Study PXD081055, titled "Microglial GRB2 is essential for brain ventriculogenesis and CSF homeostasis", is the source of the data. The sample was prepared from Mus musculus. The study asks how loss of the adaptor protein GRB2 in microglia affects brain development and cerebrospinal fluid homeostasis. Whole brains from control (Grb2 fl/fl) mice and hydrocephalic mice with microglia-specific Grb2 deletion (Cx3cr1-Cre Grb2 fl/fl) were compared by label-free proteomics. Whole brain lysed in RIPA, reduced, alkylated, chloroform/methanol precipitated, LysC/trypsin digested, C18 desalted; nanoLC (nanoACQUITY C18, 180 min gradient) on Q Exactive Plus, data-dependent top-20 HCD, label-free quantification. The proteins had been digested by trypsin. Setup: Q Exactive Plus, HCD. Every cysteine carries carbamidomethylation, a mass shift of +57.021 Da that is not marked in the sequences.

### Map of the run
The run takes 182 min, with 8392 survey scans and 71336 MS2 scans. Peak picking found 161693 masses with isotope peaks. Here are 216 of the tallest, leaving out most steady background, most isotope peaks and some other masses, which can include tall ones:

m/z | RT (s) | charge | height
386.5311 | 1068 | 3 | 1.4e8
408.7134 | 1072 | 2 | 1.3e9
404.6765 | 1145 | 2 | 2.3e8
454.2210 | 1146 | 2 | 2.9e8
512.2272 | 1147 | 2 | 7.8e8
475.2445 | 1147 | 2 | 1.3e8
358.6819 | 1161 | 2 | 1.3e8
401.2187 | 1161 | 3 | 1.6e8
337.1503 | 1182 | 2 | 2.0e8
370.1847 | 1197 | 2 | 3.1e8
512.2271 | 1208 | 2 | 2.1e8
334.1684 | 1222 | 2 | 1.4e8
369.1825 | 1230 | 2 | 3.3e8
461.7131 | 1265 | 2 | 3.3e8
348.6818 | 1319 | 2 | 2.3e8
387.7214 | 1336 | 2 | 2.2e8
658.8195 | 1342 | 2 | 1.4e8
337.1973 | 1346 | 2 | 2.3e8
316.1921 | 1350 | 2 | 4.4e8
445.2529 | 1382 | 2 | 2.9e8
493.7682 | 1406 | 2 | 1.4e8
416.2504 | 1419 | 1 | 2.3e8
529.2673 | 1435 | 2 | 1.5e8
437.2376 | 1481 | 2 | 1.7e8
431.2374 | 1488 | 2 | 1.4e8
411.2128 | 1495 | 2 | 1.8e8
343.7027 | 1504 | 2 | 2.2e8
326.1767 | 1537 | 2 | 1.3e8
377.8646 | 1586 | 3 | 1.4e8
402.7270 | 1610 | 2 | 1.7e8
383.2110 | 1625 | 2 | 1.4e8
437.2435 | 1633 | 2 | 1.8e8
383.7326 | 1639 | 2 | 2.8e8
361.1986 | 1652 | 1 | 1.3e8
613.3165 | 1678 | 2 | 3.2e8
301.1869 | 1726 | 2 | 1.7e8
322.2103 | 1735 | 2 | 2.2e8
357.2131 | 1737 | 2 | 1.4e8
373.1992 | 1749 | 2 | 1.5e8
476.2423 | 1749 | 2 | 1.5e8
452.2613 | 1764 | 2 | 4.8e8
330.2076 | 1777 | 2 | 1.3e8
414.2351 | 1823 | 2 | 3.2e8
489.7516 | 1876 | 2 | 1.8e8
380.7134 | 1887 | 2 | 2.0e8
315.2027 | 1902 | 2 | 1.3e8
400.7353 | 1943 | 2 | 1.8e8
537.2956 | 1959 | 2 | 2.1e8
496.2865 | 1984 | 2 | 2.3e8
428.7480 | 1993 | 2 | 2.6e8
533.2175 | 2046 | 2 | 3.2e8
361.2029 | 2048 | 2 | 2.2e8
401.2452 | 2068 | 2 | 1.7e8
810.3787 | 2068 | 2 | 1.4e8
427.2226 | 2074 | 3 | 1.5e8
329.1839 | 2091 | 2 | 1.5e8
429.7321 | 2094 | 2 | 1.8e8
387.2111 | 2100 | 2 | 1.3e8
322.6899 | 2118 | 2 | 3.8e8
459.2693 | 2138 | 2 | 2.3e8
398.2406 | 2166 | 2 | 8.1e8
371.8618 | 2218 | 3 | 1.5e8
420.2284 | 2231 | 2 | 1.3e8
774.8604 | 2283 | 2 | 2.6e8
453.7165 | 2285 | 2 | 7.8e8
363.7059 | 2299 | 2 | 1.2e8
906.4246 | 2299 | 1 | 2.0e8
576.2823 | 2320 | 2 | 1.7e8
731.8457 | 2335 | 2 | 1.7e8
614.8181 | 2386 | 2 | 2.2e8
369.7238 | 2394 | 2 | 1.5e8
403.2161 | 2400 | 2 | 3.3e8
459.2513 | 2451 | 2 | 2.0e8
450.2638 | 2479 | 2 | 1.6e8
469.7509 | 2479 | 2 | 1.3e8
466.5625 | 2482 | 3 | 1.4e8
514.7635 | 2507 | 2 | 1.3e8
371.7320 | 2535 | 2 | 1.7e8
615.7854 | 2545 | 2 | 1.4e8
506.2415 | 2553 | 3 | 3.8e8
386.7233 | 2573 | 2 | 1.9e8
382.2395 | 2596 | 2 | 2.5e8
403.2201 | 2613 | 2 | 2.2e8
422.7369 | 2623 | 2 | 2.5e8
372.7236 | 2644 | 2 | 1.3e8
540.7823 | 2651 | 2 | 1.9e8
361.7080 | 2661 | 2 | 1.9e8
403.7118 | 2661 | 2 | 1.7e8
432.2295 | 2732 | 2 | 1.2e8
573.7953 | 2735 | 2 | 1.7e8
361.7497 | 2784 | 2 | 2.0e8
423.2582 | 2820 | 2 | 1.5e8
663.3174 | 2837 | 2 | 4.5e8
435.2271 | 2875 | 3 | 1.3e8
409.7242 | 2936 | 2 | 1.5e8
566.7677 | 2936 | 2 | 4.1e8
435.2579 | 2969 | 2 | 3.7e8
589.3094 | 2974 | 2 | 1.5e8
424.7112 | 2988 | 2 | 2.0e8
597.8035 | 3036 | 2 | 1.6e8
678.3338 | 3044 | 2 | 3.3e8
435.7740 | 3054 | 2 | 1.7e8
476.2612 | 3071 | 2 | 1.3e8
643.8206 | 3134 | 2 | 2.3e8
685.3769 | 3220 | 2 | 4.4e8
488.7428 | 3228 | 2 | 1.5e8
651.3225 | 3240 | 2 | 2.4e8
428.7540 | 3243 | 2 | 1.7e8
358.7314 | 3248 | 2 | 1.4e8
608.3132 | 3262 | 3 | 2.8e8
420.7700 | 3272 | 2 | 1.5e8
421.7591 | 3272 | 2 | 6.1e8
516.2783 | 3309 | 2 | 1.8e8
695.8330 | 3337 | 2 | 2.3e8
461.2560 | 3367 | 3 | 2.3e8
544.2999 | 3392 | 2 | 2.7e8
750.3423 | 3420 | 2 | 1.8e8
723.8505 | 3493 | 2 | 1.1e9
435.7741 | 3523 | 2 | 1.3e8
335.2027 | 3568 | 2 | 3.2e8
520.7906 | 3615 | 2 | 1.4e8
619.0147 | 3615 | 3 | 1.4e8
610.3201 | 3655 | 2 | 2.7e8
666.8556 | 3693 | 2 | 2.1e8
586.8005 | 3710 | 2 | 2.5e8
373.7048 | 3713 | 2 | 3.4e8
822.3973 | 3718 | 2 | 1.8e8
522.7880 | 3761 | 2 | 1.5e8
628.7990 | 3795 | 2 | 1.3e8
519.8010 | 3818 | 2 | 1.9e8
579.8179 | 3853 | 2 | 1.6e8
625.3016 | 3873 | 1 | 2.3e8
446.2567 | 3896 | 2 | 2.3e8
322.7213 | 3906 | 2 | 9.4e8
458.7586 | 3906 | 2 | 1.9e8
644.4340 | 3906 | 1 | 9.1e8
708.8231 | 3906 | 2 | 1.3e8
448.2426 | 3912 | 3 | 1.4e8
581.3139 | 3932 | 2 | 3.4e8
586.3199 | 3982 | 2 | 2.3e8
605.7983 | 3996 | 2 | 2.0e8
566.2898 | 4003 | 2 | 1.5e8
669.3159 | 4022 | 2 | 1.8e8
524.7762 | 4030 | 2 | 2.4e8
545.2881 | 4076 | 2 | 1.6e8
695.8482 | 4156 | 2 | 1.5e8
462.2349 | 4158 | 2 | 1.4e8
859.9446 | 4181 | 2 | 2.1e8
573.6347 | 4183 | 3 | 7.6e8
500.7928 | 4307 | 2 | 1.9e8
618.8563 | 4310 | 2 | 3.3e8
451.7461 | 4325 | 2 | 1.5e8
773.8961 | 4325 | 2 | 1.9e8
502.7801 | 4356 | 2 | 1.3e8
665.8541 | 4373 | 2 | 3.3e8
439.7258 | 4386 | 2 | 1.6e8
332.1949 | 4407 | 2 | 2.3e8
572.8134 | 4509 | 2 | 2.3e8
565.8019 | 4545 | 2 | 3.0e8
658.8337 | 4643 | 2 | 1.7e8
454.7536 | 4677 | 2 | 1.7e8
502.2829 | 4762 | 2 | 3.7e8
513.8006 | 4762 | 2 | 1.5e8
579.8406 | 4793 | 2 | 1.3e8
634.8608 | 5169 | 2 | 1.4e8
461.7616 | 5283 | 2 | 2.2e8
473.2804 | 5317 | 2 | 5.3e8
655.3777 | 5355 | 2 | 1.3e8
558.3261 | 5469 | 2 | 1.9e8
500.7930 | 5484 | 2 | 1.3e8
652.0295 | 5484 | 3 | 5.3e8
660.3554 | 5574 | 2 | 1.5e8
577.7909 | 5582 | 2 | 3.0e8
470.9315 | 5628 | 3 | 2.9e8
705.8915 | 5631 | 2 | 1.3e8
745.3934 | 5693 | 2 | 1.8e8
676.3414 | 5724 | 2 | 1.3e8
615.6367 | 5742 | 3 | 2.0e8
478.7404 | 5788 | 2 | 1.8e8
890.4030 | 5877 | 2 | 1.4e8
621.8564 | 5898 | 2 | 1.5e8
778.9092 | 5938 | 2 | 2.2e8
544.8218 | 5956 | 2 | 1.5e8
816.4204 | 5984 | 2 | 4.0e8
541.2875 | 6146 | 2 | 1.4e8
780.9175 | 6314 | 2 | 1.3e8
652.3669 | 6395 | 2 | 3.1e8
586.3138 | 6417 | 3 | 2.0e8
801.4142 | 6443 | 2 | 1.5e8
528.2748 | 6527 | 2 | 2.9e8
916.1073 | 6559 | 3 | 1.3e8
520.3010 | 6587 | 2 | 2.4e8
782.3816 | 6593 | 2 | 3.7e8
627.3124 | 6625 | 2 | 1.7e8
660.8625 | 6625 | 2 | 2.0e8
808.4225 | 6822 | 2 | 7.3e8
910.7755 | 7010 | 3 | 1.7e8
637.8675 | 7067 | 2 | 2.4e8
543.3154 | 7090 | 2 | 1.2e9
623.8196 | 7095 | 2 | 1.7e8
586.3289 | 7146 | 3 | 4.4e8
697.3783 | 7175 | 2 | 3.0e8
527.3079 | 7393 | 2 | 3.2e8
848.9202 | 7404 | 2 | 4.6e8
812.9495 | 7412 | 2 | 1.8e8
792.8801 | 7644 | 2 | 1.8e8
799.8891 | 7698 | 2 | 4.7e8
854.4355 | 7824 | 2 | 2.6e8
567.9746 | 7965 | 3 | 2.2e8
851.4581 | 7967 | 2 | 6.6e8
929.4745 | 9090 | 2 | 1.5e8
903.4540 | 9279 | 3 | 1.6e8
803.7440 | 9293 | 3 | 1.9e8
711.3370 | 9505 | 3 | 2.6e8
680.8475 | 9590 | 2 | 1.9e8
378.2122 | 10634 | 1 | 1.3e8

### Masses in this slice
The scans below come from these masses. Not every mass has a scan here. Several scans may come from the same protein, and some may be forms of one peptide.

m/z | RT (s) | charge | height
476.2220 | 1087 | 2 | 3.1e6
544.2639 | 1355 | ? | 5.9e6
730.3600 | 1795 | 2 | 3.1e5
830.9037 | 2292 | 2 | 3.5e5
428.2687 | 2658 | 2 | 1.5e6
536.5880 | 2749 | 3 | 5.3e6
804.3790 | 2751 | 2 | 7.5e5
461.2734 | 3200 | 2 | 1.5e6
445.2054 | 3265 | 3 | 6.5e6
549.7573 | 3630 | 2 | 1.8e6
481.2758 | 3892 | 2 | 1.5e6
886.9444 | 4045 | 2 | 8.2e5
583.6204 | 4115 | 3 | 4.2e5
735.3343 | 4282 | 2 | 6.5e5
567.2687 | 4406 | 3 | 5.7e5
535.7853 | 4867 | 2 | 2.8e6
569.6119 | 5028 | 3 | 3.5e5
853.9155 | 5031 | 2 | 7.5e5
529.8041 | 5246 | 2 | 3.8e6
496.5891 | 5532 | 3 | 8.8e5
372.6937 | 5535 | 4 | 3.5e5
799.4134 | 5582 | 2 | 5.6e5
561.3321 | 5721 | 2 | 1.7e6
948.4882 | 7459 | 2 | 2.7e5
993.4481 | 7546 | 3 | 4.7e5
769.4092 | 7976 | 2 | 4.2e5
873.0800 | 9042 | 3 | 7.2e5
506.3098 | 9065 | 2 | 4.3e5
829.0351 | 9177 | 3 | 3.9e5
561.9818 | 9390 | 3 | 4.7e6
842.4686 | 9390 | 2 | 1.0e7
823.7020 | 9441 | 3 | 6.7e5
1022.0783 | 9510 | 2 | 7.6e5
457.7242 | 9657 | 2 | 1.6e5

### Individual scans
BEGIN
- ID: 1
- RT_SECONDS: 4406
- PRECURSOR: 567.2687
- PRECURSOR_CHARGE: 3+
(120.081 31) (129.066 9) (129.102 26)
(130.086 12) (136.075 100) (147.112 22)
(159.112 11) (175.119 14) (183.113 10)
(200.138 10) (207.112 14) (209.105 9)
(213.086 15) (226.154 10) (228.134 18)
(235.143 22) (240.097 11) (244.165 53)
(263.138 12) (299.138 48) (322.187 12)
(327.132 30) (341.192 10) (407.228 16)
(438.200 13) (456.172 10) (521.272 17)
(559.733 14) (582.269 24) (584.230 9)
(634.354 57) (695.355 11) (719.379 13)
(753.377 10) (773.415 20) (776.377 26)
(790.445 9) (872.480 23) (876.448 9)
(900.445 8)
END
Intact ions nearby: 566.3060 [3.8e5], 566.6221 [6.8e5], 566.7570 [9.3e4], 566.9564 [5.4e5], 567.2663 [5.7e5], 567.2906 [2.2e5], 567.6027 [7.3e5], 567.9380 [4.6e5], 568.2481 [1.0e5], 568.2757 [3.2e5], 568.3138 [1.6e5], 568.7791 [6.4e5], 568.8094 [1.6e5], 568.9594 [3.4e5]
Possible sequences:
1) YYEQPDNGVLNYPK - 0.99
Interpreted peaks:
| m/z | ion |
|---|---|
| 147.112 | y1 |
| 244.165 | y2 |
| 407.228 | y3 |
| 521.272 | y4 |
| 634.354 | y5 |
| 790.445 | y7 |
| 327.132 | b2 |
| 456.172 | b3 |
| 584.230 | b4 |
| 129.102 | y1-H2O |
| 130.086 | y1-NH3 |
| 226.154 | y2-H2O |
| 773.415 | y7-NH3 |
| 299.138 | a2 |
| 200.138 | int LN-CO |
| 213.086 | int PD |
| 228.134 | int LN |
| 136.075 | imm(Y) |

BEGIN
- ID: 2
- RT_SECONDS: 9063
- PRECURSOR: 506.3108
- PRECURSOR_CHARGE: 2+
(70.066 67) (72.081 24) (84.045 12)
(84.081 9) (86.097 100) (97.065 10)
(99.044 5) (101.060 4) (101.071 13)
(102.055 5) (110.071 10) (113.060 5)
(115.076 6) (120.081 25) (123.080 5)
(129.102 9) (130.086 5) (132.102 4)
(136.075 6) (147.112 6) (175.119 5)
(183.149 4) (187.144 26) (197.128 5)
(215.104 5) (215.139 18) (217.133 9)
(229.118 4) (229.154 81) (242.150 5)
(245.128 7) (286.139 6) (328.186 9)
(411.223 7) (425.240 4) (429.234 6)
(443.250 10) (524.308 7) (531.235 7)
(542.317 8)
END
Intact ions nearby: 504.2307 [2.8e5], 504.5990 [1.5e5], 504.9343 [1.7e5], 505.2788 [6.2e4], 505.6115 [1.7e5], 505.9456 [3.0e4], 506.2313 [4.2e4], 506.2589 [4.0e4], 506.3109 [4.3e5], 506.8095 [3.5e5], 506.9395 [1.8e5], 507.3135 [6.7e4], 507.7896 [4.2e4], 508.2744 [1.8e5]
Possible sequences:
1) TLIDVLQPL - 0.99
Interpreted peaks:
| m/z | ion |
|---|---|
| 132.102 | y1 |
| 229.154 | y2 |
| 215.139 | b2 |
| 443.250 | b4 |
| 542.317 | b5 |
| 197.128 | b2-H2O |
| 425.240 | b4-H2O |
| 524.308 | b5-H2O |
| 187.144 | a2 |
| 215.104 | int DV |
| 229.118 | int ID |
| 242.150 | int LQ |
| 328.186 | int IDV |
| 70.066 | imm(P) |
| 72.081 | imm(V) |
| 84.045 | imm(Q-NH3) |
| 86.097 | imm(L/I) |
| 101.071 | imm(Q) |

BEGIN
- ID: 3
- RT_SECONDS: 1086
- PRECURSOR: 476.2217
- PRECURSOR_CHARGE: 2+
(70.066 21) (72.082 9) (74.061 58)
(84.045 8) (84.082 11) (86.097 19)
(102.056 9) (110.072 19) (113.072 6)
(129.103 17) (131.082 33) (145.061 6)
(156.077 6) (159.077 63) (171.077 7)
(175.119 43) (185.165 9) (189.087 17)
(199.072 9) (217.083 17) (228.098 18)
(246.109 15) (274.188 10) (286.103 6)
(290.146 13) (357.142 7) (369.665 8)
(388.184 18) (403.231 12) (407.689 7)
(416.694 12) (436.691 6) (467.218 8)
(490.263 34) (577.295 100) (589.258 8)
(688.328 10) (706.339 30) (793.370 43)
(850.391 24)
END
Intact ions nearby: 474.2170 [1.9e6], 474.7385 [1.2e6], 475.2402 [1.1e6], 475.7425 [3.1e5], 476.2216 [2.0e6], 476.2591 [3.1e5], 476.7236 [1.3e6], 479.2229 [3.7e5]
Possible sequences:
1) TGSESSIDR - 0.99
Interpreted peaks:
| m/z | ion |
|---|---|
| 175.119 | y1 |
| 290.146 | y2 |
| 403.231 | y3 |
| 490.263 | y4 |
| 577.295 | y5 |
| 706.339 | y6 |
| 793.370 | y7 |
| 850.391 | y8 |
| 159.077 | b2 |
| 246.109 | b3 |
| 688.328 | y6-H2O |
| 388.184 | y7-H2O++ |
| 416.694 | y8-H2O++ |
| 228.098 | b3-H2O |
| 357.142 | b4-H2O |
| 74.061 | a1 |
| 131.082 | a2 |
| 467.218 | precursor-H2O++ |
| 145.061 | int GS |
| 189.087 | int SE-CO |
| 199.072 | int SE-H2O |
| 217.083 | int SE |
| 84.045 | imm(E-H2O) |
| 86.097 | imm(L/I) |
| 102.056 | imm(E) |

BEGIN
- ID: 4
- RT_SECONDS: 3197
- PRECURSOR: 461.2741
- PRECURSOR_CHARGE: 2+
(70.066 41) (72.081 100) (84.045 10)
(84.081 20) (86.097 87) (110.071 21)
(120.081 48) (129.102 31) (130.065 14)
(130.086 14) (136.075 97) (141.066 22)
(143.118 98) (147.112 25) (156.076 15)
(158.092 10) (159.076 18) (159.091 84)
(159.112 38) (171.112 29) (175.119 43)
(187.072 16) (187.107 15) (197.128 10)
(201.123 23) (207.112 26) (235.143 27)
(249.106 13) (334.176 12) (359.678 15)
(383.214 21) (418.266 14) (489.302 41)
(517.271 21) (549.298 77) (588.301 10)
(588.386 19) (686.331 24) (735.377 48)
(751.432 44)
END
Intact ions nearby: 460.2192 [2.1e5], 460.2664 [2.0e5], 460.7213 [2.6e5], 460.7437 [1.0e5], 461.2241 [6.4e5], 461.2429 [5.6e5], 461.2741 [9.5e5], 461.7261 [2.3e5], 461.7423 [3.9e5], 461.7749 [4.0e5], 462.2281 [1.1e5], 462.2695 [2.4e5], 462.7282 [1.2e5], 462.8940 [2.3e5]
Possible sequences:
1) AVYVATGLK - 0.99
Interpreted peaks:
| m/z | ion |
|---|---|
| 147.112 | y1 |
| 418.266 | y4 |
| 489.302 | y5 |
| 751.432 | y7 |
| 171.112 | b2 |
| 334.176 | b3 |
| 129.102 | y1-H2O |
| 130.086 | y1-NH3 |
| 201.123 | y4-NH3++ |
| 143.118 | a2 |
| 141.066 | int TG-H2O |
| 159.076 | int TG |
| 72.081 | imm(V) |
| 84.081 | imm(K-NH3) |
| 86.097 | imm(L/I) |
| 136.075 | imm(Y) |

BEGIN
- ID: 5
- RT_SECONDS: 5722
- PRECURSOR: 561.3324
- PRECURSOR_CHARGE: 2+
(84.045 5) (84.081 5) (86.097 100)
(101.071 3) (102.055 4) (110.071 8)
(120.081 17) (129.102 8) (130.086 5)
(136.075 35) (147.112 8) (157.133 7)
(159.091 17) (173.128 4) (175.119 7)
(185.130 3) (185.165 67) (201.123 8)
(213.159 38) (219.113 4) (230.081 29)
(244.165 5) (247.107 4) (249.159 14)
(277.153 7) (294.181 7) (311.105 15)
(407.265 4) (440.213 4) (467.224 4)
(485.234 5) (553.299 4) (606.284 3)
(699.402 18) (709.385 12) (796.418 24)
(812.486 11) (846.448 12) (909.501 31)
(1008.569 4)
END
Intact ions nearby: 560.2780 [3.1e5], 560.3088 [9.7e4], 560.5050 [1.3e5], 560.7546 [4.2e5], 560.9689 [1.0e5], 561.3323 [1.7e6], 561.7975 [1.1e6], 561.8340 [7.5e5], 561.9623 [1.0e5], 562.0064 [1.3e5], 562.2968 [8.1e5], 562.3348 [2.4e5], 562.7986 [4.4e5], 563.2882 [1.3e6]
Possible sequences:
1) IVLSGGSTLFK - 0.99
Interpreted peaks:
| m/z | ion |
|---|---|
| 147.112 | y1 |
| 294.181 | y2 |
| 407.265 | y3 |
| 709.385 | y7 |
| 796.418 | y8 |
| 909.501 | y9 |
| 1008.569 | y10 |
| 213.159 | b2 |
| 129.102 | y1-H2O |
| 130.086 | y1-NH3 |
| 277.153 | y2-NH3 |
| 185.165 | a2 |
| 173.128 | int LS-CO |
| 201.123 | int LS |
| 84.081 | imm(K-NH3) |
| 86.097 | imm(L/I) |
| 120.081 | imm(F) |

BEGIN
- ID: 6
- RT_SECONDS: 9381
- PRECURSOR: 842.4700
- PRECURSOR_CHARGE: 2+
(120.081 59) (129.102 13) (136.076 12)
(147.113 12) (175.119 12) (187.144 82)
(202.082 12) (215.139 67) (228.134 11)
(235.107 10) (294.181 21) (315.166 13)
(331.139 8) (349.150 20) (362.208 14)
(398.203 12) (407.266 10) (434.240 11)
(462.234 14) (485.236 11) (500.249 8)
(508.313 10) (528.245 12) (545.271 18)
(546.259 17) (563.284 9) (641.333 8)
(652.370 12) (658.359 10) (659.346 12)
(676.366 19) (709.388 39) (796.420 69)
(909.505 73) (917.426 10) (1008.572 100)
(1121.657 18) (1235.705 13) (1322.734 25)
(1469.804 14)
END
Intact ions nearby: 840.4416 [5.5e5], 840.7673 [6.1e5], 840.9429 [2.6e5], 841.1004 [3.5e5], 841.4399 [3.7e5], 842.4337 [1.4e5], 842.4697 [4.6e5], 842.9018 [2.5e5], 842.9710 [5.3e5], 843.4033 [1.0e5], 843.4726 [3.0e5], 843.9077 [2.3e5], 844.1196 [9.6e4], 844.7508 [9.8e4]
Against scan 5, the neutral mass is about 562.28 Da heavier. The peaks in common include scan 5's y1, y2, y3, y7, y8, y9 and y10.
Possible sequences:
1) TLFSNIVLSGGSTLFK - 0.99
Interpreted peaks:
| m/z | ion |
|---|---|
| 147.113 | y1 |
| 294.181 | y2 |
| 407.266 | y3 |
| 508.313 | y4 |
| 652.370 | y6 |
| 709.388 | y7 |
| 796.420 | y8 |
| 909.505 | y9 |
| 1008.572 | y10 |
| 1121.657 | y11 |
| 1235.705 | y12 |
| 1322.734 | y13 |
| 1469.804 | y14 |
| 215.139 | b2 |
| 362.208 | b3 |
| 563.284 | b5 |
| 676.366 | b6 |
| 129.102 | y1-H2O |
| 545.271 | b5-H2O |
| 546.259 | b5-NH3 |
| 658.359 | b6-H2O |
| 659.346 | b6-NH3 |
| 187.144 | a2 |
| 202.082 | int SN |
| 228.134 | int NI |
| 235.107 | int FS |
| 315.166 | int SNI |
| 331.139 | int FSN-H2O |
| 349.150 | int FSN |
| 462.234 | int LFSN |
| 120.081 | imm(F) |

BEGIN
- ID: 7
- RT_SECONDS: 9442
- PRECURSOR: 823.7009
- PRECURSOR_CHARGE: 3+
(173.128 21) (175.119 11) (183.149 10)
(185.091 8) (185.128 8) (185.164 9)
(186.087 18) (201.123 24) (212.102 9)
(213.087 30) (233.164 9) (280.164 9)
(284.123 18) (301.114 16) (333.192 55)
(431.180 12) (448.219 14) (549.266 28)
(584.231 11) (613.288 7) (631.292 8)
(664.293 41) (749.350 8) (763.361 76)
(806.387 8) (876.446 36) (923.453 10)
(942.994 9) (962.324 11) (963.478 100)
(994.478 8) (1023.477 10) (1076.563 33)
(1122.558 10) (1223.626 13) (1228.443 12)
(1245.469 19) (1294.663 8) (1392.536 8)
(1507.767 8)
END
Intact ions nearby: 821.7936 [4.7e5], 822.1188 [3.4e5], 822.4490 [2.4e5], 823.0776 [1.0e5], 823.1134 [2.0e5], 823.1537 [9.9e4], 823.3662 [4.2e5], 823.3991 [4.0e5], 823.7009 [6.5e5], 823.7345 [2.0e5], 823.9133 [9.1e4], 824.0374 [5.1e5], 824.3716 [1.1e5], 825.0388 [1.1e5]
Possible sequences:
1) GQDATEMDNPDAFLSIVDTDWK with an M+1 precursor - 0.99
Interpreted peaks:
| m/z | ion |
|---|---|
| 333.192 | y2 |
| 448.219 | y3 |
| 549.266 | y4 |
| 664.293 | y5 |
| 763.361 | y6 |
| 876.446 | y7 |
| 963.478 | y8 |
| 1076.563 | y9 |
| 1223.626 | y10 |
| 1294.663 | y11 |
| 186.087 | b2 |
| 301.114 | b3 |
| 1245.469 | b12 |
| 1392.536 | b13 |
| 584.231 | b6-H2O |
| 1228.443 | b12-NH3 |
| 173.128 | int LS-CO |
| 185.091 | int PD-CO |
| 201.123 | int LS |
| 212.102 | int NP |
| 213.087 | int PD |
| 284.123 | int PDA |
| 431.180 | int VDTD |

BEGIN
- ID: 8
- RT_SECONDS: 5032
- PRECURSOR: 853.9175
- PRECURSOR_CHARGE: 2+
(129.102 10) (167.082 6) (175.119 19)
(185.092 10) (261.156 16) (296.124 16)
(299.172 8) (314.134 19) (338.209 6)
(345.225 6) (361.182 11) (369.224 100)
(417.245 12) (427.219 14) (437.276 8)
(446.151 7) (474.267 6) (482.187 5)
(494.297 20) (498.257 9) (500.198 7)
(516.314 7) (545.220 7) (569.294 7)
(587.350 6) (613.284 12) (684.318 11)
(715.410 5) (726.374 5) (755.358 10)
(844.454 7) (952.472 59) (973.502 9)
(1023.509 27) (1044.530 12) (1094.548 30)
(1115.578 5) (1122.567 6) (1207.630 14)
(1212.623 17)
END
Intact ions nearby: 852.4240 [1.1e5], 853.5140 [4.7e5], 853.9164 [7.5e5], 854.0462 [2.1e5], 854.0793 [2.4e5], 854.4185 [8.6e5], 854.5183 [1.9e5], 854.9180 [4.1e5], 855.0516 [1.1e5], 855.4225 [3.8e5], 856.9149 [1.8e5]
Possible sequences:
1) ADPSELAAPELEDPPR - 0.99
Interpreted peaks:
| m/z | ion |
|---|---|
| 175.119 | y1 |
| 369.224 | y3 |
| 726.374 | y6 |
| 952.472 | y8 |
| 1023.509 | y9 |
| 1207.630 | y11 |
| 500.198 | b5 |
| 613.284 | b6 |
| 684.318 | b7 |
| 755.358 | b8 |
| 482.187 | b5-H2O |
| 167.082 | int PS-H2O |
| 185.092 | int PS |
| 296.124 | int PSE-H2O |
| 314.134 | int PSE |
| 427.219 | int PSEL |
| 498.257 | int PSELA |
| 569.294 | int PSELAA |

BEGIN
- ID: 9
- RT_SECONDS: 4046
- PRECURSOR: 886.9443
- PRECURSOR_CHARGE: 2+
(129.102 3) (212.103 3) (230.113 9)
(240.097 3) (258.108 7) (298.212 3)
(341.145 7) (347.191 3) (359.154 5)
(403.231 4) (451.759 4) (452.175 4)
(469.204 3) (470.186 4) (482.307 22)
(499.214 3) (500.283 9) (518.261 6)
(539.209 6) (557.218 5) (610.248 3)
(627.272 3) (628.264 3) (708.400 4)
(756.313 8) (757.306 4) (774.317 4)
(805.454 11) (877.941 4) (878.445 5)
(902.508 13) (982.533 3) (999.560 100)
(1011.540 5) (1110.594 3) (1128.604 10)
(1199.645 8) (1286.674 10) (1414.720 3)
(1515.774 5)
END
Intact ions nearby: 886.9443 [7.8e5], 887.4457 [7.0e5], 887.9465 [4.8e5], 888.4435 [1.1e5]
Possible sequences:
1) QETQSAEPPPPEPPRI - 0.99
Interpreted peaks:
| m/z | ion |
|---|---|
| 482.307 | y4 |
| 708.400 | y6 |
| 805.454 | y7 |
| 902.508 | y8 |
| 451.759 | y8++ |
| 999.560 | y9 |
| 500.283 | y9++ |
| 1128.604 | y10 |
| 1199.645 | y11 |
| 1286.674 | y12 |
| 1414.720 | y13 |
| 1515.774 | y14 |
| 258.108 | b2 |
| 359.154 | b3 |
| 774.317 | b7 |
| 982.533 | y9-NH3 |
| 1110.594 | y10-H2O |
| 240.097 | b2-H2O |
| 341.145 | b3-H2O |
| 469.204 | b4-H2O |
| 470.186 | b4-NH3 |
| 557.218 | b5-NH3 |
| 627.272 | b6-H2O |
| 628.264 | b6-NH3 |
| 756.313 | b7-H2O |
| 757.306 | b7-NH3 |
| 230.113 | a2 |
| 877.941 | precursor-H2O++ |
| 518.261 | int PPPPE |
| 878.445 | precursor-H2O++ isotope |

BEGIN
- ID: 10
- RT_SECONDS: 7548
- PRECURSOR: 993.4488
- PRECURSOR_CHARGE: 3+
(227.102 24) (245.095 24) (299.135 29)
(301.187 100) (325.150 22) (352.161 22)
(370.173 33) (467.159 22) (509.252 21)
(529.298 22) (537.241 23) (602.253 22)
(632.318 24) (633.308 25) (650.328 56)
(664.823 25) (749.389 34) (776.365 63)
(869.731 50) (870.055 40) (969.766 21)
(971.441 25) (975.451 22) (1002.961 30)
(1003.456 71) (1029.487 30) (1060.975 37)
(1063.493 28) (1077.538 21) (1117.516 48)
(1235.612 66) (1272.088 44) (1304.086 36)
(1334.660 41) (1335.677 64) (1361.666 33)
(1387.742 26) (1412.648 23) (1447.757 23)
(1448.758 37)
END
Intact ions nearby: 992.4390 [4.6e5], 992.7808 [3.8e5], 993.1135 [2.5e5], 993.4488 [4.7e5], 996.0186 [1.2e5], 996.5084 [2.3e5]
Possible sequences:
1) APSNPM[Oxidation]ELDGFDLEDALDDRNDLDGPK with an M+3 precursor - 0.40
2) APSNPM[Oxidation]ELDGFDLEDALDDRN[Deamidated]DLDGPK with an M+2 precursor - 0.20
3) anything else - 0.40
Interpreted peaks, assuming the first:
| m/z | ion |
|---|---|
| 301.187 | y3 |
| 529.298 | y5 |
| 1029.487 | y9 |
| 664.823 | y12++ |
| 1002.961 | y18++ |
| 370.173 | b4 |
| 352.161 | b4-H2O |
| 1003.456 | y18++ isotope |

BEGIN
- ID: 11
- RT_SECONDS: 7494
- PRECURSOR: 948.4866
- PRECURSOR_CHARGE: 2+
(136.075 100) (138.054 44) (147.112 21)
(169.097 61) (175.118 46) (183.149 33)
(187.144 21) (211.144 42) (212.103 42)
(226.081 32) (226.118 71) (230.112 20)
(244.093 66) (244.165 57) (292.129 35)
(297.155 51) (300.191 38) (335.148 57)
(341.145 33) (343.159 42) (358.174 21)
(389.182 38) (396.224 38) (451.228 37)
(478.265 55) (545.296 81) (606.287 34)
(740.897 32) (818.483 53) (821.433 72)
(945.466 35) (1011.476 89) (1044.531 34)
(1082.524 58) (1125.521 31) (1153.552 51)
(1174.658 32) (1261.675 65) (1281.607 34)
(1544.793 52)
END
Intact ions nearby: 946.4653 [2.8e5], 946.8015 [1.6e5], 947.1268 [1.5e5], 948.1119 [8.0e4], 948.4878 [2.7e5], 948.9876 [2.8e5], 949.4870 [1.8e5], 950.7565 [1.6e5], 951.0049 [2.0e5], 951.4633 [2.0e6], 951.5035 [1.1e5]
Possible sequences:
1) ISFPAVQAAPSFSN[Deamidated]SFPK - 0.85
2) anything else - 0.15
Interpreted peaks:
| m/z | ion |
|---|---|
| 147.112 | y1 |
| 244.165 | y2 |
| 478.265 | y4 |
| 1011.476 | y9 |
| 1153.552 | y11 |
| 1281.607 | y12 |

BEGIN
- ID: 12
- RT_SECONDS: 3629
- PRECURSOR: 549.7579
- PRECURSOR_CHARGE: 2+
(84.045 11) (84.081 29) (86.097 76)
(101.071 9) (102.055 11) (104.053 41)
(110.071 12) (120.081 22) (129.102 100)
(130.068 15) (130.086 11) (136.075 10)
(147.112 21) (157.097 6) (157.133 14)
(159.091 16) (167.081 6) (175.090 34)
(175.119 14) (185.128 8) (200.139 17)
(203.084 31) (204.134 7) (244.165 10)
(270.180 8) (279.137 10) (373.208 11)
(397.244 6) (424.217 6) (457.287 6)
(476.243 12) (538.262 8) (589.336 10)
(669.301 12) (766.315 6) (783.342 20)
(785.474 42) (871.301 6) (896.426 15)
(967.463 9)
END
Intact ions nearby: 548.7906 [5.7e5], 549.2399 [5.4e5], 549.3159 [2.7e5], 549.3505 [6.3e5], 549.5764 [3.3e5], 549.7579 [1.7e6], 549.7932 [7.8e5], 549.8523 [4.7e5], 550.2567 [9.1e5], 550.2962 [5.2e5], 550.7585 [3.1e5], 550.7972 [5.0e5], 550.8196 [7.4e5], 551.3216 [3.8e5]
Possible sequences:
1) MALNMNNYK - 0.99
Interpreted peaks:
| m/z | ion |
|---|---|
| 147.112 | y1 |
| 424.217 | y3 |
| 538.262 | y4 |
| 669.301 | y5 |
| 783.342 | y6 |
| 896.426 | y7 |
| 967.463 | y8 |
| 203.084 | b2 |
| 129.102 | y1-H2O |
| 130.086 | y1-NH3 |
| 766.315 | y6-NH3 |
| 175.090 | a2 |
| 157.133 | int AL-CO |
| 185.128 | int AL |
| 84.081 | imm(K-NH3) |
| 86.097 | imm(L/I) |
| 104.053 | imm(M) |
| 136.075 | imm(Y) |

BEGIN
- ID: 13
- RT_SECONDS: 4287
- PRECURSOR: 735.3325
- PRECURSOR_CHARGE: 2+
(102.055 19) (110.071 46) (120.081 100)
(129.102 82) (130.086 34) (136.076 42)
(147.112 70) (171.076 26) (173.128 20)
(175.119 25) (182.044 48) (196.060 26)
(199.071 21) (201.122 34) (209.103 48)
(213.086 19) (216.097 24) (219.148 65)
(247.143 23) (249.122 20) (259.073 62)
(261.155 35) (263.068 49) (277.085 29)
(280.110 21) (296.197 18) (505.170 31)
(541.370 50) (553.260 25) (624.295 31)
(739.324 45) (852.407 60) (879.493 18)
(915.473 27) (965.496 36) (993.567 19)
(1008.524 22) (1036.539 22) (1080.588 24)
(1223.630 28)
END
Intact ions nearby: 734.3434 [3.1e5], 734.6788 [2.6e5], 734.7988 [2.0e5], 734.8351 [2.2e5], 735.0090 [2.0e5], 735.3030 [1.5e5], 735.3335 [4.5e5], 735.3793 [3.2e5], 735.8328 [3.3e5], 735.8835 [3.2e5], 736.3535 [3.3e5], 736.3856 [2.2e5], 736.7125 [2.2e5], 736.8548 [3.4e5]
Possible sequences:
1) DM[Oxidation]NQILDAYENK - 0.99
Interpreted peaks:
| m/z | ion |
|---|---|
| 147.112 | y1 |
| 261.155 | y2 |
| 553.260 | y4 |
| 624.295 | y5 |
| 739.324 | y6 |
| 852.407 | y7 |
| 965.496 | y8 |
| 263.068 | b2 |
| 505.170 | b4 |
| 129.102 | y1-H2O |
| 130.086 | y1-NH3 |
| 199.071 | b2-CH4SO |
| 102.055 | imm(E) |
| 136.076 | imm(Y) |

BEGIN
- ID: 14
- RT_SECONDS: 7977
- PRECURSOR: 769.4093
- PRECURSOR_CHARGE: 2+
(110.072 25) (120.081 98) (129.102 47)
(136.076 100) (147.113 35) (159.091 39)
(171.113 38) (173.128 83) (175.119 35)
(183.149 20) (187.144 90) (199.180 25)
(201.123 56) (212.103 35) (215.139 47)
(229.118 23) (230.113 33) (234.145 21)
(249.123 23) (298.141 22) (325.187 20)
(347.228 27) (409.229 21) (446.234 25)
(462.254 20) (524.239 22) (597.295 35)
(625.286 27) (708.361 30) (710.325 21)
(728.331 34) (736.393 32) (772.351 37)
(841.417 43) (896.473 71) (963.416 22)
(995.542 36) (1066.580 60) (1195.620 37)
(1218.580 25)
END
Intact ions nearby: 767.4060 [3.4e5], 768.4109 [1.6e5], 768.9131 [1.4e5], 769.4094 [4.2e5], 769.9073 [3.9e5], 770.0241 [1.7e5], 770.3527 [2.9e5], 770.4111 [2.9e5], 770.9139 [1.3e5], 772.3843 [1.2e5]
Possible sequences:
1) AASLEAVSYAIDSLK - 0.99
Interpreted peaks:
| m/z | ion |
|---|---|
| 147.113 | y1 |
| 347.228 | y3 |
| 462.254 | y4 |
| 896.473 | y8 |
| 995.542 | y9 |
| 1066.580 | y10 |
| 1195.620 | y11 |
| 230.113 | b3 |
| 129.102 | y1-H2O |
| 212.103 | b3-H2O |
| 325.187 | b4-H2O |
| 136.076 | imm(Y) |
Apparently also in the isolation window: TIIDMSSANGVDYVIMGMPHR/3 at m/z 769.71, with y1 175.119, b2 215.139, y3 409.229, y5 597.295, y6 728.331, y7 841.417, y10 1218.580

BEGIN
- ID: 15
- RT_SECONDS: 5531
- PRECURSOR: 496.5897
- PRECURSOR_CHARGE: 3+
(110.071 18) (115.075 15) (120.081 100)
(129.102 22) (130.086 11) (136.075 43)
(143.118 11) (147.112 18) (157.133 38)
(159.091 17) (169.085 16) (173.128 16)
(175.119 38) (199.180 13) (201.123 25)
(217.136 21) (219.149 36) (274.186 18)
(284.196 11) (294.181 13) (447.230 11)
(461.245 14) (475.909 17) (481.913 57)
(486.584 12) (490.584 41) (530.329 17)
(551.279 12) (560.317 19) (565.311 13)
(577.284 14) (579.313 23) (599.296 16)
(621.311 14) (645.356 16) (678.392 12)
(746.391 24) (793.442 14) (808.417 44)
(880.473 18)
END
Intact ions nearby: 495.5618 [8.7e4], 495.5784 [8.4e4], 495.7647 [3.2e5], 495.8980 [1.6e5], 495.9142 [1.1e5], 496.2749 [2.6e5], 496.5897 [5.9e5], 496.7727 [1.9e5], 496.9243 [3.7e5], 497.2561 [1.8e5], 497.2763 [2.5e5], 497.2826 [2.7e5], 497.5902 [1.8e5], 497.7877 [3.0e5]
Possible sequences:
1) QINVEQMDLELR - 0.90
Interpreted peaks:
| m/z | ion |
|---|---|
| 175.119 | y1 |
| 530.329 | y4 |
| 645.356 | y5 |
| 490.584 | precursor-H2O+++ |

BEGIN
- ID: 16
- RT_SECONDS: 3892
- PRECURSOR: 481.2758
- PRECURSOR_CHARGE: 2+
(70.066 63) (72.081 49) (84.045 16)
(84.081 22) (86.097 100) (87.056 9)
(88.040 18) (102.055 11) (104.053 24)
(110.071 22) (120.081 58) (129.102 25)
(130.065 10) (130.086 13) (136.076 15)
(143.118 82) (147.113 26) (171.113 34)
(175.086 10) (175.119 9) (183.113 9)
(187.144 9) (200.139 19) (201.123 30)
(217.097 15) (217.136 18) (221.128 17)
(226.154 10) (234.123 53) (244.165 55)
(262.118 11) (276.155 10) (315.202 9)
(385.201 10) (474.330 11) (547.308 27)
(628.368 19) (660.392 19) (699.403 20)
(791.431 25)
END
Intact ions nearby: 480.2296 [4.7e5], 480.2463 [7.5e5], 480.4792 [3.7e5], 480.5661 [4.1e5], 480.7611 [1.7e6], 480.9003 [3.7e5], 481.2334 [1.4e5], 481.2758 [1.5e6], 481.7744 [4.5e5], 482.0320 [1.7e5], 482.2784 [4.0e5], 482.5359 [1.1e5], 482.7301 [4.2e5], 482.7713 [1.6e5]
Possible sequences:
1) AVMISAIEK - 0.90
Interpreted peaks:
| m/z | ion |
|---|---|
| 147.113 | y1 |
| 276.155 | y2 |
| 547.308 | y5 |
| 660.392 | y6 |
| 791.431 | y7 |
| 171.113 | b2 |
| 129.102 | y1-H2O |
| 130.086 | y1-NH3 |
| 143.118 | a2 |
| 183.113 | int IS-H2O |
| 201.123 | int IS |
| 72.081 | imm(V) |
| 84.045 | imm(E-H2O) |
| 84.081 | imm(K-NH3) |
| 86.097 | imm(L/I) |
| 102.055 | imm(E) |
| 104.053 | imm(M) |

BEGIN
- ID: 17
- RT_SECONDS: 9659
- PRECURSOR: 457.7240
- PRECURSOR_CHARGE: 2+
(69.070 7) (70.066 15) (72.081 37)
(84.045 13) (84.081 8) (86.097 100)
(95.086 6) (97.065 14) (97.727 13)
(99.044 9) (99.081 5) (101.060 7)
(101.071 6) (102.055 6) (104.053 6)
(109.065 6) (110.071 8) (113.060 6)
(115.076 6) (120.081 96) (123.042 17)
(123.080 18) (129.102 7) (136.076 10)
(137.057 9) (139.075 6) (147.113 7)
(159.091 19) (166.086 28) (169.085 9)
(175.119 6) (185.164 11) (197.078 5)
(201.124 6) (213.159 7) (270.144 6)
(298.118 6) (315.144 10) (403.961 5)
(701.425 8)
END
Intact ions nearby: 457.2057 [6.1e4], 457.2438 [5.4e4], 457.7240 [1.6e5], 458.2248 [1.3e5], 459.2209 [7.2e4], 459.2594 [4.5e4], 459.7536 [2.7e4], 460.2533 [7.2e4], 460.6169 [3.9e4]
Possible sequences: none found

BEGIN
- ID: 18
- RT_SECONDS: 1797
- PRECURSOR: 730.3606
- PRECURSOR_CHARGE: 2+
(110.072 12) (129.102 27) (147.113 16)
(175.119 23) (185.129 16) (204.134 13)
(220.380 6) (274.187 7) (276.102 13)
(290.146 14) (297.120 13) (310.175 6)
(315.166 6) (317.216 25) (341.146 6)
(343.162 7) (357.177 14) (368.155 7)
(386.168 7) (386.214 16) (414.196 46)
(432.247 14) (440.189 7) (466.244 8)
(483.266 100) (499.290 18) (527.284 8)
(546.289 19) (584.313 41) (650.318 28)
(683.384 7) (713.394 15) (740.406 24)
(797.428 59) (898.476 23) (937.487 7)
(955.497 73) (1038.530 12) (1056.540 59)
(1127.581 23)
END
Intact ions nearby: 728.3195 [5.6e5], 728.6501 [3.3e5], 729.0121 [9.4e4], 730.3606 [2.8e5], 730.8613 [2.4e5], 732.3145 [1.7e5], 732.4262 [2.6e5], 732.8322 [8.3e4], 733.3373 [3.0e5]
Possible sequences:
1) GSSTATGTGGVTPPGGR - 0.99
Interpreted peaks:
| m/z | ion |
|---|---|
| 175.119 | y1 |
| 386.214 | y4 |
| 483.266 | y5 |
| 584.313 | y6 |
| 683.384 | y7 |
| 740.406 | y8 |
| 797.428 | y9 |
| 898.476 | y10 |
| 955.497 | y11 |
| 1056.540 | y12 |
| 1127.581 | y13 |
| 466.244 | y5-NH3 |
| 937.487 | y11-H2O |
| 1038.530 | y12-H2O |
| 386.168 | b5-H2O |
| 315.166 | int TGGV |

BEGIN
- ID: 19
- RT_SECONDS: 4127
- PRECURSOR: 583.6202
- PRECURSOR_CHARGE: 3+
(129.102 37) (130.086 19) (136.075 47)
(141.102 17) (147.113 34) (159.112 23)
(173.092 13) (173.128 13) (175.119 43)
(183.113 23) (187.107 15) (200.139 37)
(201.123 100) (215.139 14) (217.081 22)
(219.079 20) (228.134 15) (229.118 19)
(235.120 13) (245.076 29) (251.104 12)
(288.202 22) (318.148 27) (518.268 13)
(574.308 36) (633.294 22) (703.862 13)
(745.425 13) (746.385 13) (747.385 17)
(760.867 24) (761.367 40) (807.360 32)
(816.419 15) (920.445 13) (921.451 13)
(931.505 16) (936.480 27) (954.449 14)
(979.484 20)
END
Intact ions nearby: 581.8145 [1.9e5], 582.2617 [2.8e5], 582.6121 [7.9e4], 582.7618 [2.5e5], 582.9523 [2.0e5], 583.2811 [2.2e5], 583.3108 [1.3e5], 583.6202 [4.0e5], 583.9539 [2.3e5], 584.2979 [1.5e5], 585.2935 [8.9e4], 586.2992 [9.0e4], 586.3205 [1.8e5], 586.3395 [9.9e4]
Possible sequences:
1) DITAEEEKEEVESLK - 0.60
2) anything else - 0.40
Interpreted peaks:
| m/z | ion |
|---|---|
| 147.113 | y1 |
| 760.867 | y13++ |
| 229.118 | b2 |
| 129.102 | y1-H2O |
| 130.086 | y1-NH3 |
| 201.123 | a2 |
| 761.367 | y13++ isotope |

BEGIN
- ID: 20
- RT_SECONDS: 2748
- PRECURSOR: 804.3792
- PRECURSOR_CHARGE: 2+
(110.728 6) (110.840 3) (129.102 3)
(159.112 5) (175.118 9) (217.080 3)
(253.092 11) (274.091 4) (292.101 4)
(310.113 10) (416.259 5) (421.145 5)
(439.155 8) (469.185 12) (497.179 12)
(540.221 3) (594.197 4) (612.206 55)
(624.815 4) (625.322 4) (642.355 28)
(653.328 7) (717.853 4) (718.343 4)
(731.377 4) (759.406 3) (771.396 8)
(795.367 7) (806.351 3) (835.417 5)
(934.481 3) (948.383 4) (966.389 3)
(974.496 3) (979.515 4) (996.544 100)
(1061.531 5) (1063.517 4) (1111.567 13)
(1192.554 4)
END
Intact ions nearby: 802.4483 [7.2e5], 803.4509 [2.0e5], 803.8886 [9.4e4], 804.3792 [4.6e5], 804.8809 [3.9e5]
Possible sequences:
1) [Acetyl]-MEGHDPKEPEQLR - 0.99
Interpreted peaks:
| m/z | ion |
|---|---|
| 175.118 | y1 |
| 416.259 | y3 |
| 642.355 | y5 |
| 771.396 | y6 |
| 996.544 | y8 |
| 1111.567 | y9 |
| 624.815 | y10++ |
| 653.328 | y11++ |
| 717.853 | y12++ |
| 497.179 | b4 |
| 612.206 | b5 |
| 966.389 | b8 |
| 625.322 | y5-NH3 |
| 979.515 | y8-NH3 |
| 594.197 | b5-H2O |
| 948.383 | b8-H2O |
| 469.185 | a4 |
| 795.367 | precursor-H2O++ |
| 253.092 | int HD |
| 310.113 | int GHD |
| 439.155 | int EGHD |

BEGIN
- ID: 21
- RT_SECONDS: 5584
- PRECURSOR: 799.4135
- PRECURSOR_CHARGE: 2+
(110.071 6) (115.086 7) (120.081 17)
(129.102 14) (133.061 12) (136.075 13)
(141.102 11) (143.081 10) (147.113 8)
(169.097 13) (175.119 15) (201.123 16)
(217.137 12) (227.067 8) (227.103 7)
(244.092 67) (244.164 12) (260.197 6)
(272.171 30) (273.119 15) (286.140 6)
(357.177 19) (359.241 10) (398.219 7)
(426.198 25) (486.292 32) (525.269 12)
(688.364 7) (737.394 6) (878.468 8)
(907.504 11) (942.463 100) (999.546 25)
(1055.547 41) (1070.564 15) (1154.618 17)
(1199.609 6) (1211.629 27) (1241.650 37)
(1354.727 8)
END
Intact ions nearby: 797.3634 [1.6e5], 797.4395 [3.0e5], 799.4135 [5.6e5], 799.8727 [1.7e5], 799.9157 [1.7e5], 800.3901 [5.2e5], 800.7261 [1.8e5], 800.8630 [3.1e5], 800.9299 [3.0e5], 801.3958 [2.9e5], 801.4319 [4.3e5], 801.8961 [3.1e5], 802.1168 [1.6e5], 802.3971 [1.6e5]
Possible sequences:
1) DQISVLPNEQDLAR - 0.99
Interpreted peaks:
| m/z | ion |
|---|---|
| 175.119 | y1 |
| 359.241 | y3 |
| 942.463 | y8 |
| 1055.547 | y9 |
| 1154.618 | y10 |
| 1241.650 | y11 |
| 1354.727 | y12 |
| 244.092 | b2 |
| 357.177 | b3 |
| 227.067 | b2-NH3 |
| 426.198 | b4-H2O |
| 525.269 | b5-H2O |
| 201.123 | int IS |

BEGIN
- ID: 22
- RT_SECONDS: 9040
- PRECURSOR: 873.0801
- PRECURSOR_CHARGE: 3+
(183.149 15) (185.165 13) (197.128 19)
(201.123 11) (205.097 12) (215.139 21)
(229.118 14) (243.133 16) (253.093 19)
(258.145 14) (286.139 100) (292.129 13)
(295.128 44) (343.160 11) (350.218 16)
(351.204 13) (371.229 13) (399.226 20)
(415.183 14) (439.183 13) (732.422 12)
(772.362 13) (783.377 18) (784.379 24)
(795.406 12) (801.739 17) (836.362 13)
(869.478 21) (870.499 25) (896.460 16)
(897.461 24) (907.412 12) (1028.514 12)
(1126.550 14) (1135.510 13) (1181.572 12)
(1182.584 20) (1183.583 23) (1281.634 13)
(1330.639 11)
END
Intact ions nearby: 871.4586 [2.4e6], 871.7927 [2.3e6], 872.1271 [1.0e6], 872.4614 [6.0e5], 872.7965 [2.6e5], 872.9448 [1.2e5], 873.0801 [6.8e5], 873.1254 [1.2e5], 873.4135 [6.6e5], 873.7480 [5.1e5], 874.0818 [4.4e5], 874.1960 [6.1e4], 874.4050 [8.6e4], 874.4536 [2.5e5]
Possible sequences:
1) GVEIEGPLSAQTNWDIAHM[Oxidation]ISGFE - 0.90
Interpreted peaks:
| m/z | ion |
|---|---|
| 295.128 | y2 |
| 439.183 | y4 |
| 836.362 | y7 |
| 907.412 | y8 |
| 1135.510 | y10 |
| 286.139 | b3 |
| 399.226 | b4 |
| 1182.584 | b12 |
| 772.362 | y7-CH4SO |
| 258.145 | a3 |
| 371.229 | a4 |
| 292.129 | int SGF |
| 1183.583 | b12 isotope |

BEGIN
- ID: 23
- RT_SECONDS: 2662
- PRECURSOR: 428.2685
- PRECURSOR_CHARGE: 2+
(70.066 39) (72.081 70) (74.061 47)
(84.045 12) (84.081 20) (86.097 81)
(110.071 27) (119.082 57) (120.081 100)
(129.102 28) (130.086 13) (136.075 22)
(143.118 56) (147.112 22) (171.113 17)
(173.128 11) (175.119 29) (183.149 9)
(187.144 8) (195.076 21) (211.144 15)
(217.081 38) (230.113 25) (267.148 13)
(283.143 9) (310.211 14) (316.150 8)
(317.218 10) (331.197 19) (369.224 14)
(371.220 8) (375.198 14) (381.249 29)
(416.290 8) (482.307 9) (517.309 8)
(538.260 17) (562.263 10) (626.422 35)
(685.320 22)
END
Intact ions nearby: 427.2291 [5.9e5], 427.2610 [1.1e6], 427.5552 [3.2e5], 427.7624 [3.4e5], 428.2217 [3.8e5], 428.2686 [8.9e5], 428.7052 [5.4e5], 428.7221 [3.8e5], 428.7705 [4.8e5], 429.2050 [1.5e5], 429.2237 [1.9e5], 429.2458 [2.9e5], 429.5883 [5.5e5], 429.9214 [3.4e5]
Possible sequences:
1) TQPLVAVK - 0.55
2) anything else - 0.45
Interpreted peaks:
| m/z | ion |
|---|---|
| 147.112 | y1 |
| 317.218 | y3 |
| 416.290 | y4 |
| 626.422 | y6 |
| 230.113 | b2 |
| 129.102 | y1-H2O |
| 130.086 | y1-NH3 |
| 74.061 | a1 |
| 310.211 | int PLV |
| 381.249 | int PLVA |
| 70.066 | imm(P) |
| 72.081 | imm(V) |
| 84.045 | imm(Q-NH3) |
| 84.081 | imm(K-NH3) |
| 86.097 | imm(L/I) |

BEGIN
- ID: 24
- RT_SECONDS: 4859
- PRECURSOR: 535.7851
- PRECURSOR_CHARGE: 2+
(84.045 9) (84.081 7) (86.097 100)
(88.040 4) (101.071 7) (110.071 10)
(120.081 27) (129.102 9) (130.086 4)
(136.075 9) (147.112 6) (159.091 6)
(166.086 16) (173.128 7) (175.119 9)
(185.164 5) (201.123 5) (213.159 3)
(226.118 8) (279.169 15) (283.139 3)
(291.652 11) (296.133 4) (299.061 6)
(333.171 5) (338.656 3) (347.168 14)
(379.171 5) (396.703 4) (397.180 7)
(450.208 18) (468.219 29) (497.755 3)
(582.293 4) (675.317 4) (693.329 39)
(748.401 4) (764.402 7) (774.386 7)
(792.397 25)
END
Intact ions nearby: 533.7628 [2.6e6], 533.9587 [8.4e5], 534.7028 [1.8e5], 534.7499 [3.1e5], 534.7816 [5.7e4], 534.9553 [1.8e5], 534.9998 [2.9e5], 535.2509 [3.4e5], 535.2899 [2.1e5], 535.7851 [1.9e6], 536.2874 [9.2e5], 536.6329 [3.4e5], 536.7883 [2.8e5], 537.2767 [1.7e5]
Possible sequences:
1) ASHTAPQVLF - 0.99
Interpreted peaks:
| m/z | ion |
|---|---|
| 166.086 | y1 |
| 279.169 | y2 |
| 296.133 | b3 |
| 397.180 | b4 |
| 468.219 | b5 |
| 283.139 | b6++ |
| 693.329 | b7 |
| 347.168 | b7++ |
| 792.397 | b8 |
| 396.703 | b8++ |
| 379.171 | b4-H2O |
| 450.208 | b5-H2O |
| 675.317 | b7-H2O |
| 338.656 | b7-NH3++ |
| 774.386 | b8-H2O |
| 764.402 | a8 |
| 185.164 | int VL-CO |
| 213.159 | int VL |
| 226.118 | int PQ |
| 84.045 | imm(Q-NH3) |
| 86.097 | imm(L/I) |
| 101.071 | imm(Q) |
| 110.071 | imm(H) |
| 120.081 | imm(F) |

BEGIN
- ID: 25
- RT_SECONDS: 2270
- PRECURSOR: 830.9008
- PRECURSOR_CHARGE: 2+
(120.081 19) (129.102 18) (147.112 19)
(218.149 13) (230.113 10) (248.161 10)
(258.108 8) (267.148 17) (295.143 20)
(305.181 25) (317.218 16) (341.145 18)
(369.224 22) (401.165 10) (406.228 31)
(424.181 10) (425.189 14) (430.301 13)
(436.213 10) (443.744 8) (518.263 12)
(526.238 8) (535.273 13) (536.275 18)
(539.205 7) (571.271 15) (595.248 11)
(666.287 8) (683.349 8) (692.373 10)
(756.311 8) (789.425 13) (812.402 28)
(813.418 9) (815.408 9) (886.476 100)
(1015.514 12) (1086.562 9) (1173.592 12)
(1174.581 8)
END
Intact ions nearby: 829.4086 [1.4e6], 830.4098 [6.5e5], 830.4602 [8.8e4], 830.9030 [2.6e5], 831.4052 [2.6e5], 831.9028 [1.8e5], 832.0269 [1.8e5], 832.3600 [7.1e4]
Possible sequences:
1) QETQSAEPPPPEPPR with an M+1 precursor - 0.99
Interpreted peaks:
| m/z | ion |
|---|---|
| 369.224 | y3 |
| 692.373 | y6 |
| 789.425 | y7 |
| 886.476 | y8 |
| 443.744 | y8++ |
| 1015.514 | y9 |
| 1086.562 | y10 |
| 1173.592 | y11 |
| 258.108 | b2 |
| 535.273 | y10-NH3++ |
| 341.145 | b3-H2O |
| 756.311 | b7-H2O |
| 230.113 | a2 |
| 518.263 | int PPPPE |

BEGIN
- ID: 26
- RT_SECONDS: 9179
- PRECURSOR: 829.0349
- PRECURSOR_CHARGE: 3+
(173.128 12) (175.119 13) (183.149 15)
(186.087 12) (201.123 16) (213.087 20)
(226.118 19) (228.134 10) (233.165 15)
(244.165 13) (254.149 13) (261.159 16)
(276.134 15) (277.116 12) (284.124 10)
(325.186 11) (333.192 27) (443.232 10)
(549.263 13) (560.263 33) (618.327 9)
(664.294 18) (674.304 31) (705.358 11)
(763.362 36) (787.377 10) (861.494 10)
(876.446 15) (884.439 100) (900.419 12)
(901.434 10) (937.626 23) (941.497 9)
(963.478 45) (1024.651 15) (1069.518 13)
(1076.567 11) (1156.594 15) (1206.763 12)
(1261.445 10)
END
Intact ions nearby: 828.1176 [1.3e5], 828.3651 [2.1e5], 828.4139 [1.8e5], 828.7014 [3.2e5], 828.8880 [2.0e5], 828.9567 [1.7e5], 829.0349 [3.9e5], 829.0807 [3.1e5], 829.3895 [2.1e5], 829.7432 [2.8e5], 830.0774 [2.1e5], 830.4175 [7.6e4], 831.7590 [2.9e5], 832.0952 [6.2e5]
Possible sequences:
1) GQDATEM[Oxidation]DNPDAFLSIVDTDWK with an M+1 precursor - 0.90
Interpreted peaks:
| m/z | ion |
|---|---|
| 333.192 | y2 |
| 549.263 | y4 |
| 664.294 | y5 |
| 763.362 | y6 |
| 876.446 | y7 |
| 963.478 | y8 |
| 1076.567 | y9 |
| 705.358 | y12++ |
| 186.087 | b2 |
| 284.124 | int PDA |

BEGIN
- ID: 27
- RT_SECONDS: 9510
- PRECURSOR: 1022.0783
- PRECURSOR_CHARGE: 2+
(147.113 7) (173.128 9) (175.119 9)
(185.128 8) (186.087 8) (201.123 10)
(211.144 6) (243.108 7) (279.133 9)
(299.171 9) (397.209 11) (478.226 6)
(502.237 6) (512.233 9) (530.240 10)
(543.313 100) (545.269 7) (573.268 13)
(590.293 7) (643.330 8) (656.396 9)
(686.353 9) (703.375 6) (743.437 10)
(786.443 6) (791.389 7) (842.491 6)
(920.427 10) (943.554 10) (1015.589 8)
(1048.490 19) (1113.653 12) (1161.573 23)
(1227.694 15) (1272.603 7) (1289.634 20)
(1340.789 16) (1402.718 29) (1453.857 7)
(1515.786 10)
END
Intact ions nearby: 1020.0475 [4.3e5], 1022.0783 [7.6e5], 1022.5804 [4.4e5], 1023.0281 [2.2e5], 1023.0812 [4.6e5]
Possible sequences:
1) ALNAGYILNGLTVSIPGLEK - 0.99
Interpreted peaks:
| m/z | ion |
|---|---|
| 147.113 | y1 |
| 543.313 | y5 |
| 656.396 | y6 |
| 743.437 | y7 |
| 842.491 | y8 |
| 943.554 | y9 |
| 1113.653 | y11 |
| 1227.694 | y12 |
| 1340.789 | y13 |
| 1453.857 | y14 |
| 185.128 | b2 |
| 299.171 | b3 |
| 590.293 | b6 |
| 703.375 | b7 |
| 573.268 | b6-NH3 |
| 686.353 | b7-NH3 |
| 173.128 | int TV-CO |
| 186.087 | int NA |
| 201.123 | int TV |
| 211.144 | int IP |
| 243.108 | int NAG |
| 397.209 | int PGLE |

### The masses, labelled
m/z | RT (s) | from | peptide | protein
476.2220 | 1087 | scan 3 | TGSESSIDR | Copg1
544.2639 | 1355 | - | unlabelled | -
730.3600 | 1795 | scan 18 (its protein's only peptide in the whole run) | GSSTATGTGGVTPPGGR | Mctp1 (rests on one peptide)
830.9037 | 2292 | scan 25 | QETQSAEPPPPEPPR with an M+1 precursor | Cd99l2
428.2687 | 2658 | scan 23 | TQPLVAVK (uncertain) | Atp1b2, if the peptide is right
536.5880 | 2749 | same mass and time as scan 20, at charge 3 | [Acetyl]-MEGHDPKEPEQLR | a variant or close relative of Hnrnpa3
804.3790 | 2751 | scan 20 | [Acetyl]-MEGHDPKEPEQLR | a variant or close relative of Hnrnpa3
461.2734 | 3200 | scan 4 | AVYVATGLK | Micu3
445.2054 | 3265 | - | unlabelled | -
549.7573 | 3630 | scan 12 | MALNMNNYK | Nebl
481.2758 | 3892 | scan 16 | AVMISAIEK | Sf3b3
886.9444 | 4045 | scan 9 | QETQSAEPPPPEPPRI | Cd99l2
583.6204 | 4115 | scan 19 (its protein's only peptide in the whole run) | DITAEEEKEEVESLK (uncertain) | Pank2, if the peptide is right (rests on one peptide)
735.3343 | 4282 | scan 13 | DM[Oxidation]NQILDAYENK | Wars1
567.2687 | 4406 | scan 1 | YYEQPDNGVLNYPK | Atp1b2
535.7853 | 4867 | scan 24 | ASHTAPQVLF | Arpc2
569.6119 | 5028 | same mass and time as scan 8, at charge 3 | ADPSELAAPELEDPPR | Micu3
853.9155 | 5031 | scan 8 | ADPSELAAPELEDPPR | Micu3
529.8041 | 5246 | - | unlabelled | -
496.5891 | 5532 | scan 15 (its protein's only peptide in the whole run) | QINVEQMDLELR | Dnah11 (rests on one peptide)
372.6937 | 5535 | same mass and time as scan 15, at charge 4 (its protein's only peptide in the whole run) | QINVEQMDLELR | Dnah11 (rests on one peptide)
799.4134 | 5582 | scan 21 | DQISVLPNEQDLAR | Spag9
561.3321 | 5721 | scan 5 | IVLSGGSTLFK | Actr1a (or a close relative)
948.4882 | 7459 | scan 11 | ISFPAVQAAPSFSN[Deamidated]SFPK | Wars1
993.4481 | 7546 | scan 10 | APSNPM[Oxidation]ELDGFDLEDALDDRNDLDGPK with an M+3 precursor (only a guess) | Cd99l2, if the peptide is right
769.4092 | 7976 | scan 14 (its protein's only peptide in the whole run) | AASLEAVSYAIDSLK | Mocs2 (rests on one peptide)
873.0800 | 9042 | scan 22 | GVEIEGPLSAQTNWDIAHM[Oxidation]ISGFE | Psmb4
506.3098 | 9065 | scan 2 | TLIDVLQPL | Wars1
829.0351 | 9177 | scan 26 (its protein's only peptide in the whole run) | GQDATEM[Oxidation]DNPDAFLSIVDTDWK with an M+1 precursor | Ndrg4 (or a close relative) (rests on one peptide)
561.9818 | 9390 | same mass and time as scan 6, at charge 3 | TLFSNIVLSGGSTLFK | Actr1a (or a close relative)
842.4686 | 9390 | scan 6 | TLFSNIVLSGGSTLFK | Actr1a (or a close relative)
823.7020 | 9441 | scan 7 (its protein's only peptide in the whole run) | GQDATEMDNPDAFLSIVDTDWK with an M+1 precursor | Ndrg4 (or a close relative) (rests on one peptide)
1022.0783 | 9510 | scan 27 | ALNAGYILNGLTVSIPGLEK | Copg1
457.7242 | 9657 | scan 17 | unlabelled | -

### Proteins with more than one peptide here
- Scans 2, 11 and 13: 3 peptides of Tryptophan--tRNA ligase, cytoplasmic (Wars1, P32921). These scans cover residues 146-157, 282-299 and 437-445 of its 481 residues.
- Scans 3 and 27: 2 peptides of Coatomer subunit gamma-1 (Copg1, Q9QZE5). These scans cover residues 351-359 and 541-560 of its 874 residues.
- Scans 4 and 8: 2 peptides of Calcium uptake protein 3, mitochondrial (Micu3, Q9CTY5). These scans cover residues 90-105 and 454-462 of its 523 residues.
- Scans 5 and 6: 2 peptides of Alpha-centractin (Actr1a, P61164). These scans cover residues 293-308 of its 376 residues. Each could also come from a close relative.
- Scans 9 and 25: 2 peptides of CD99 antigen-like protein 2 (Cd99l2, Q8BIF0). These scans cover residues 222-237 of its 237 residues. Scan 10 may belong here too.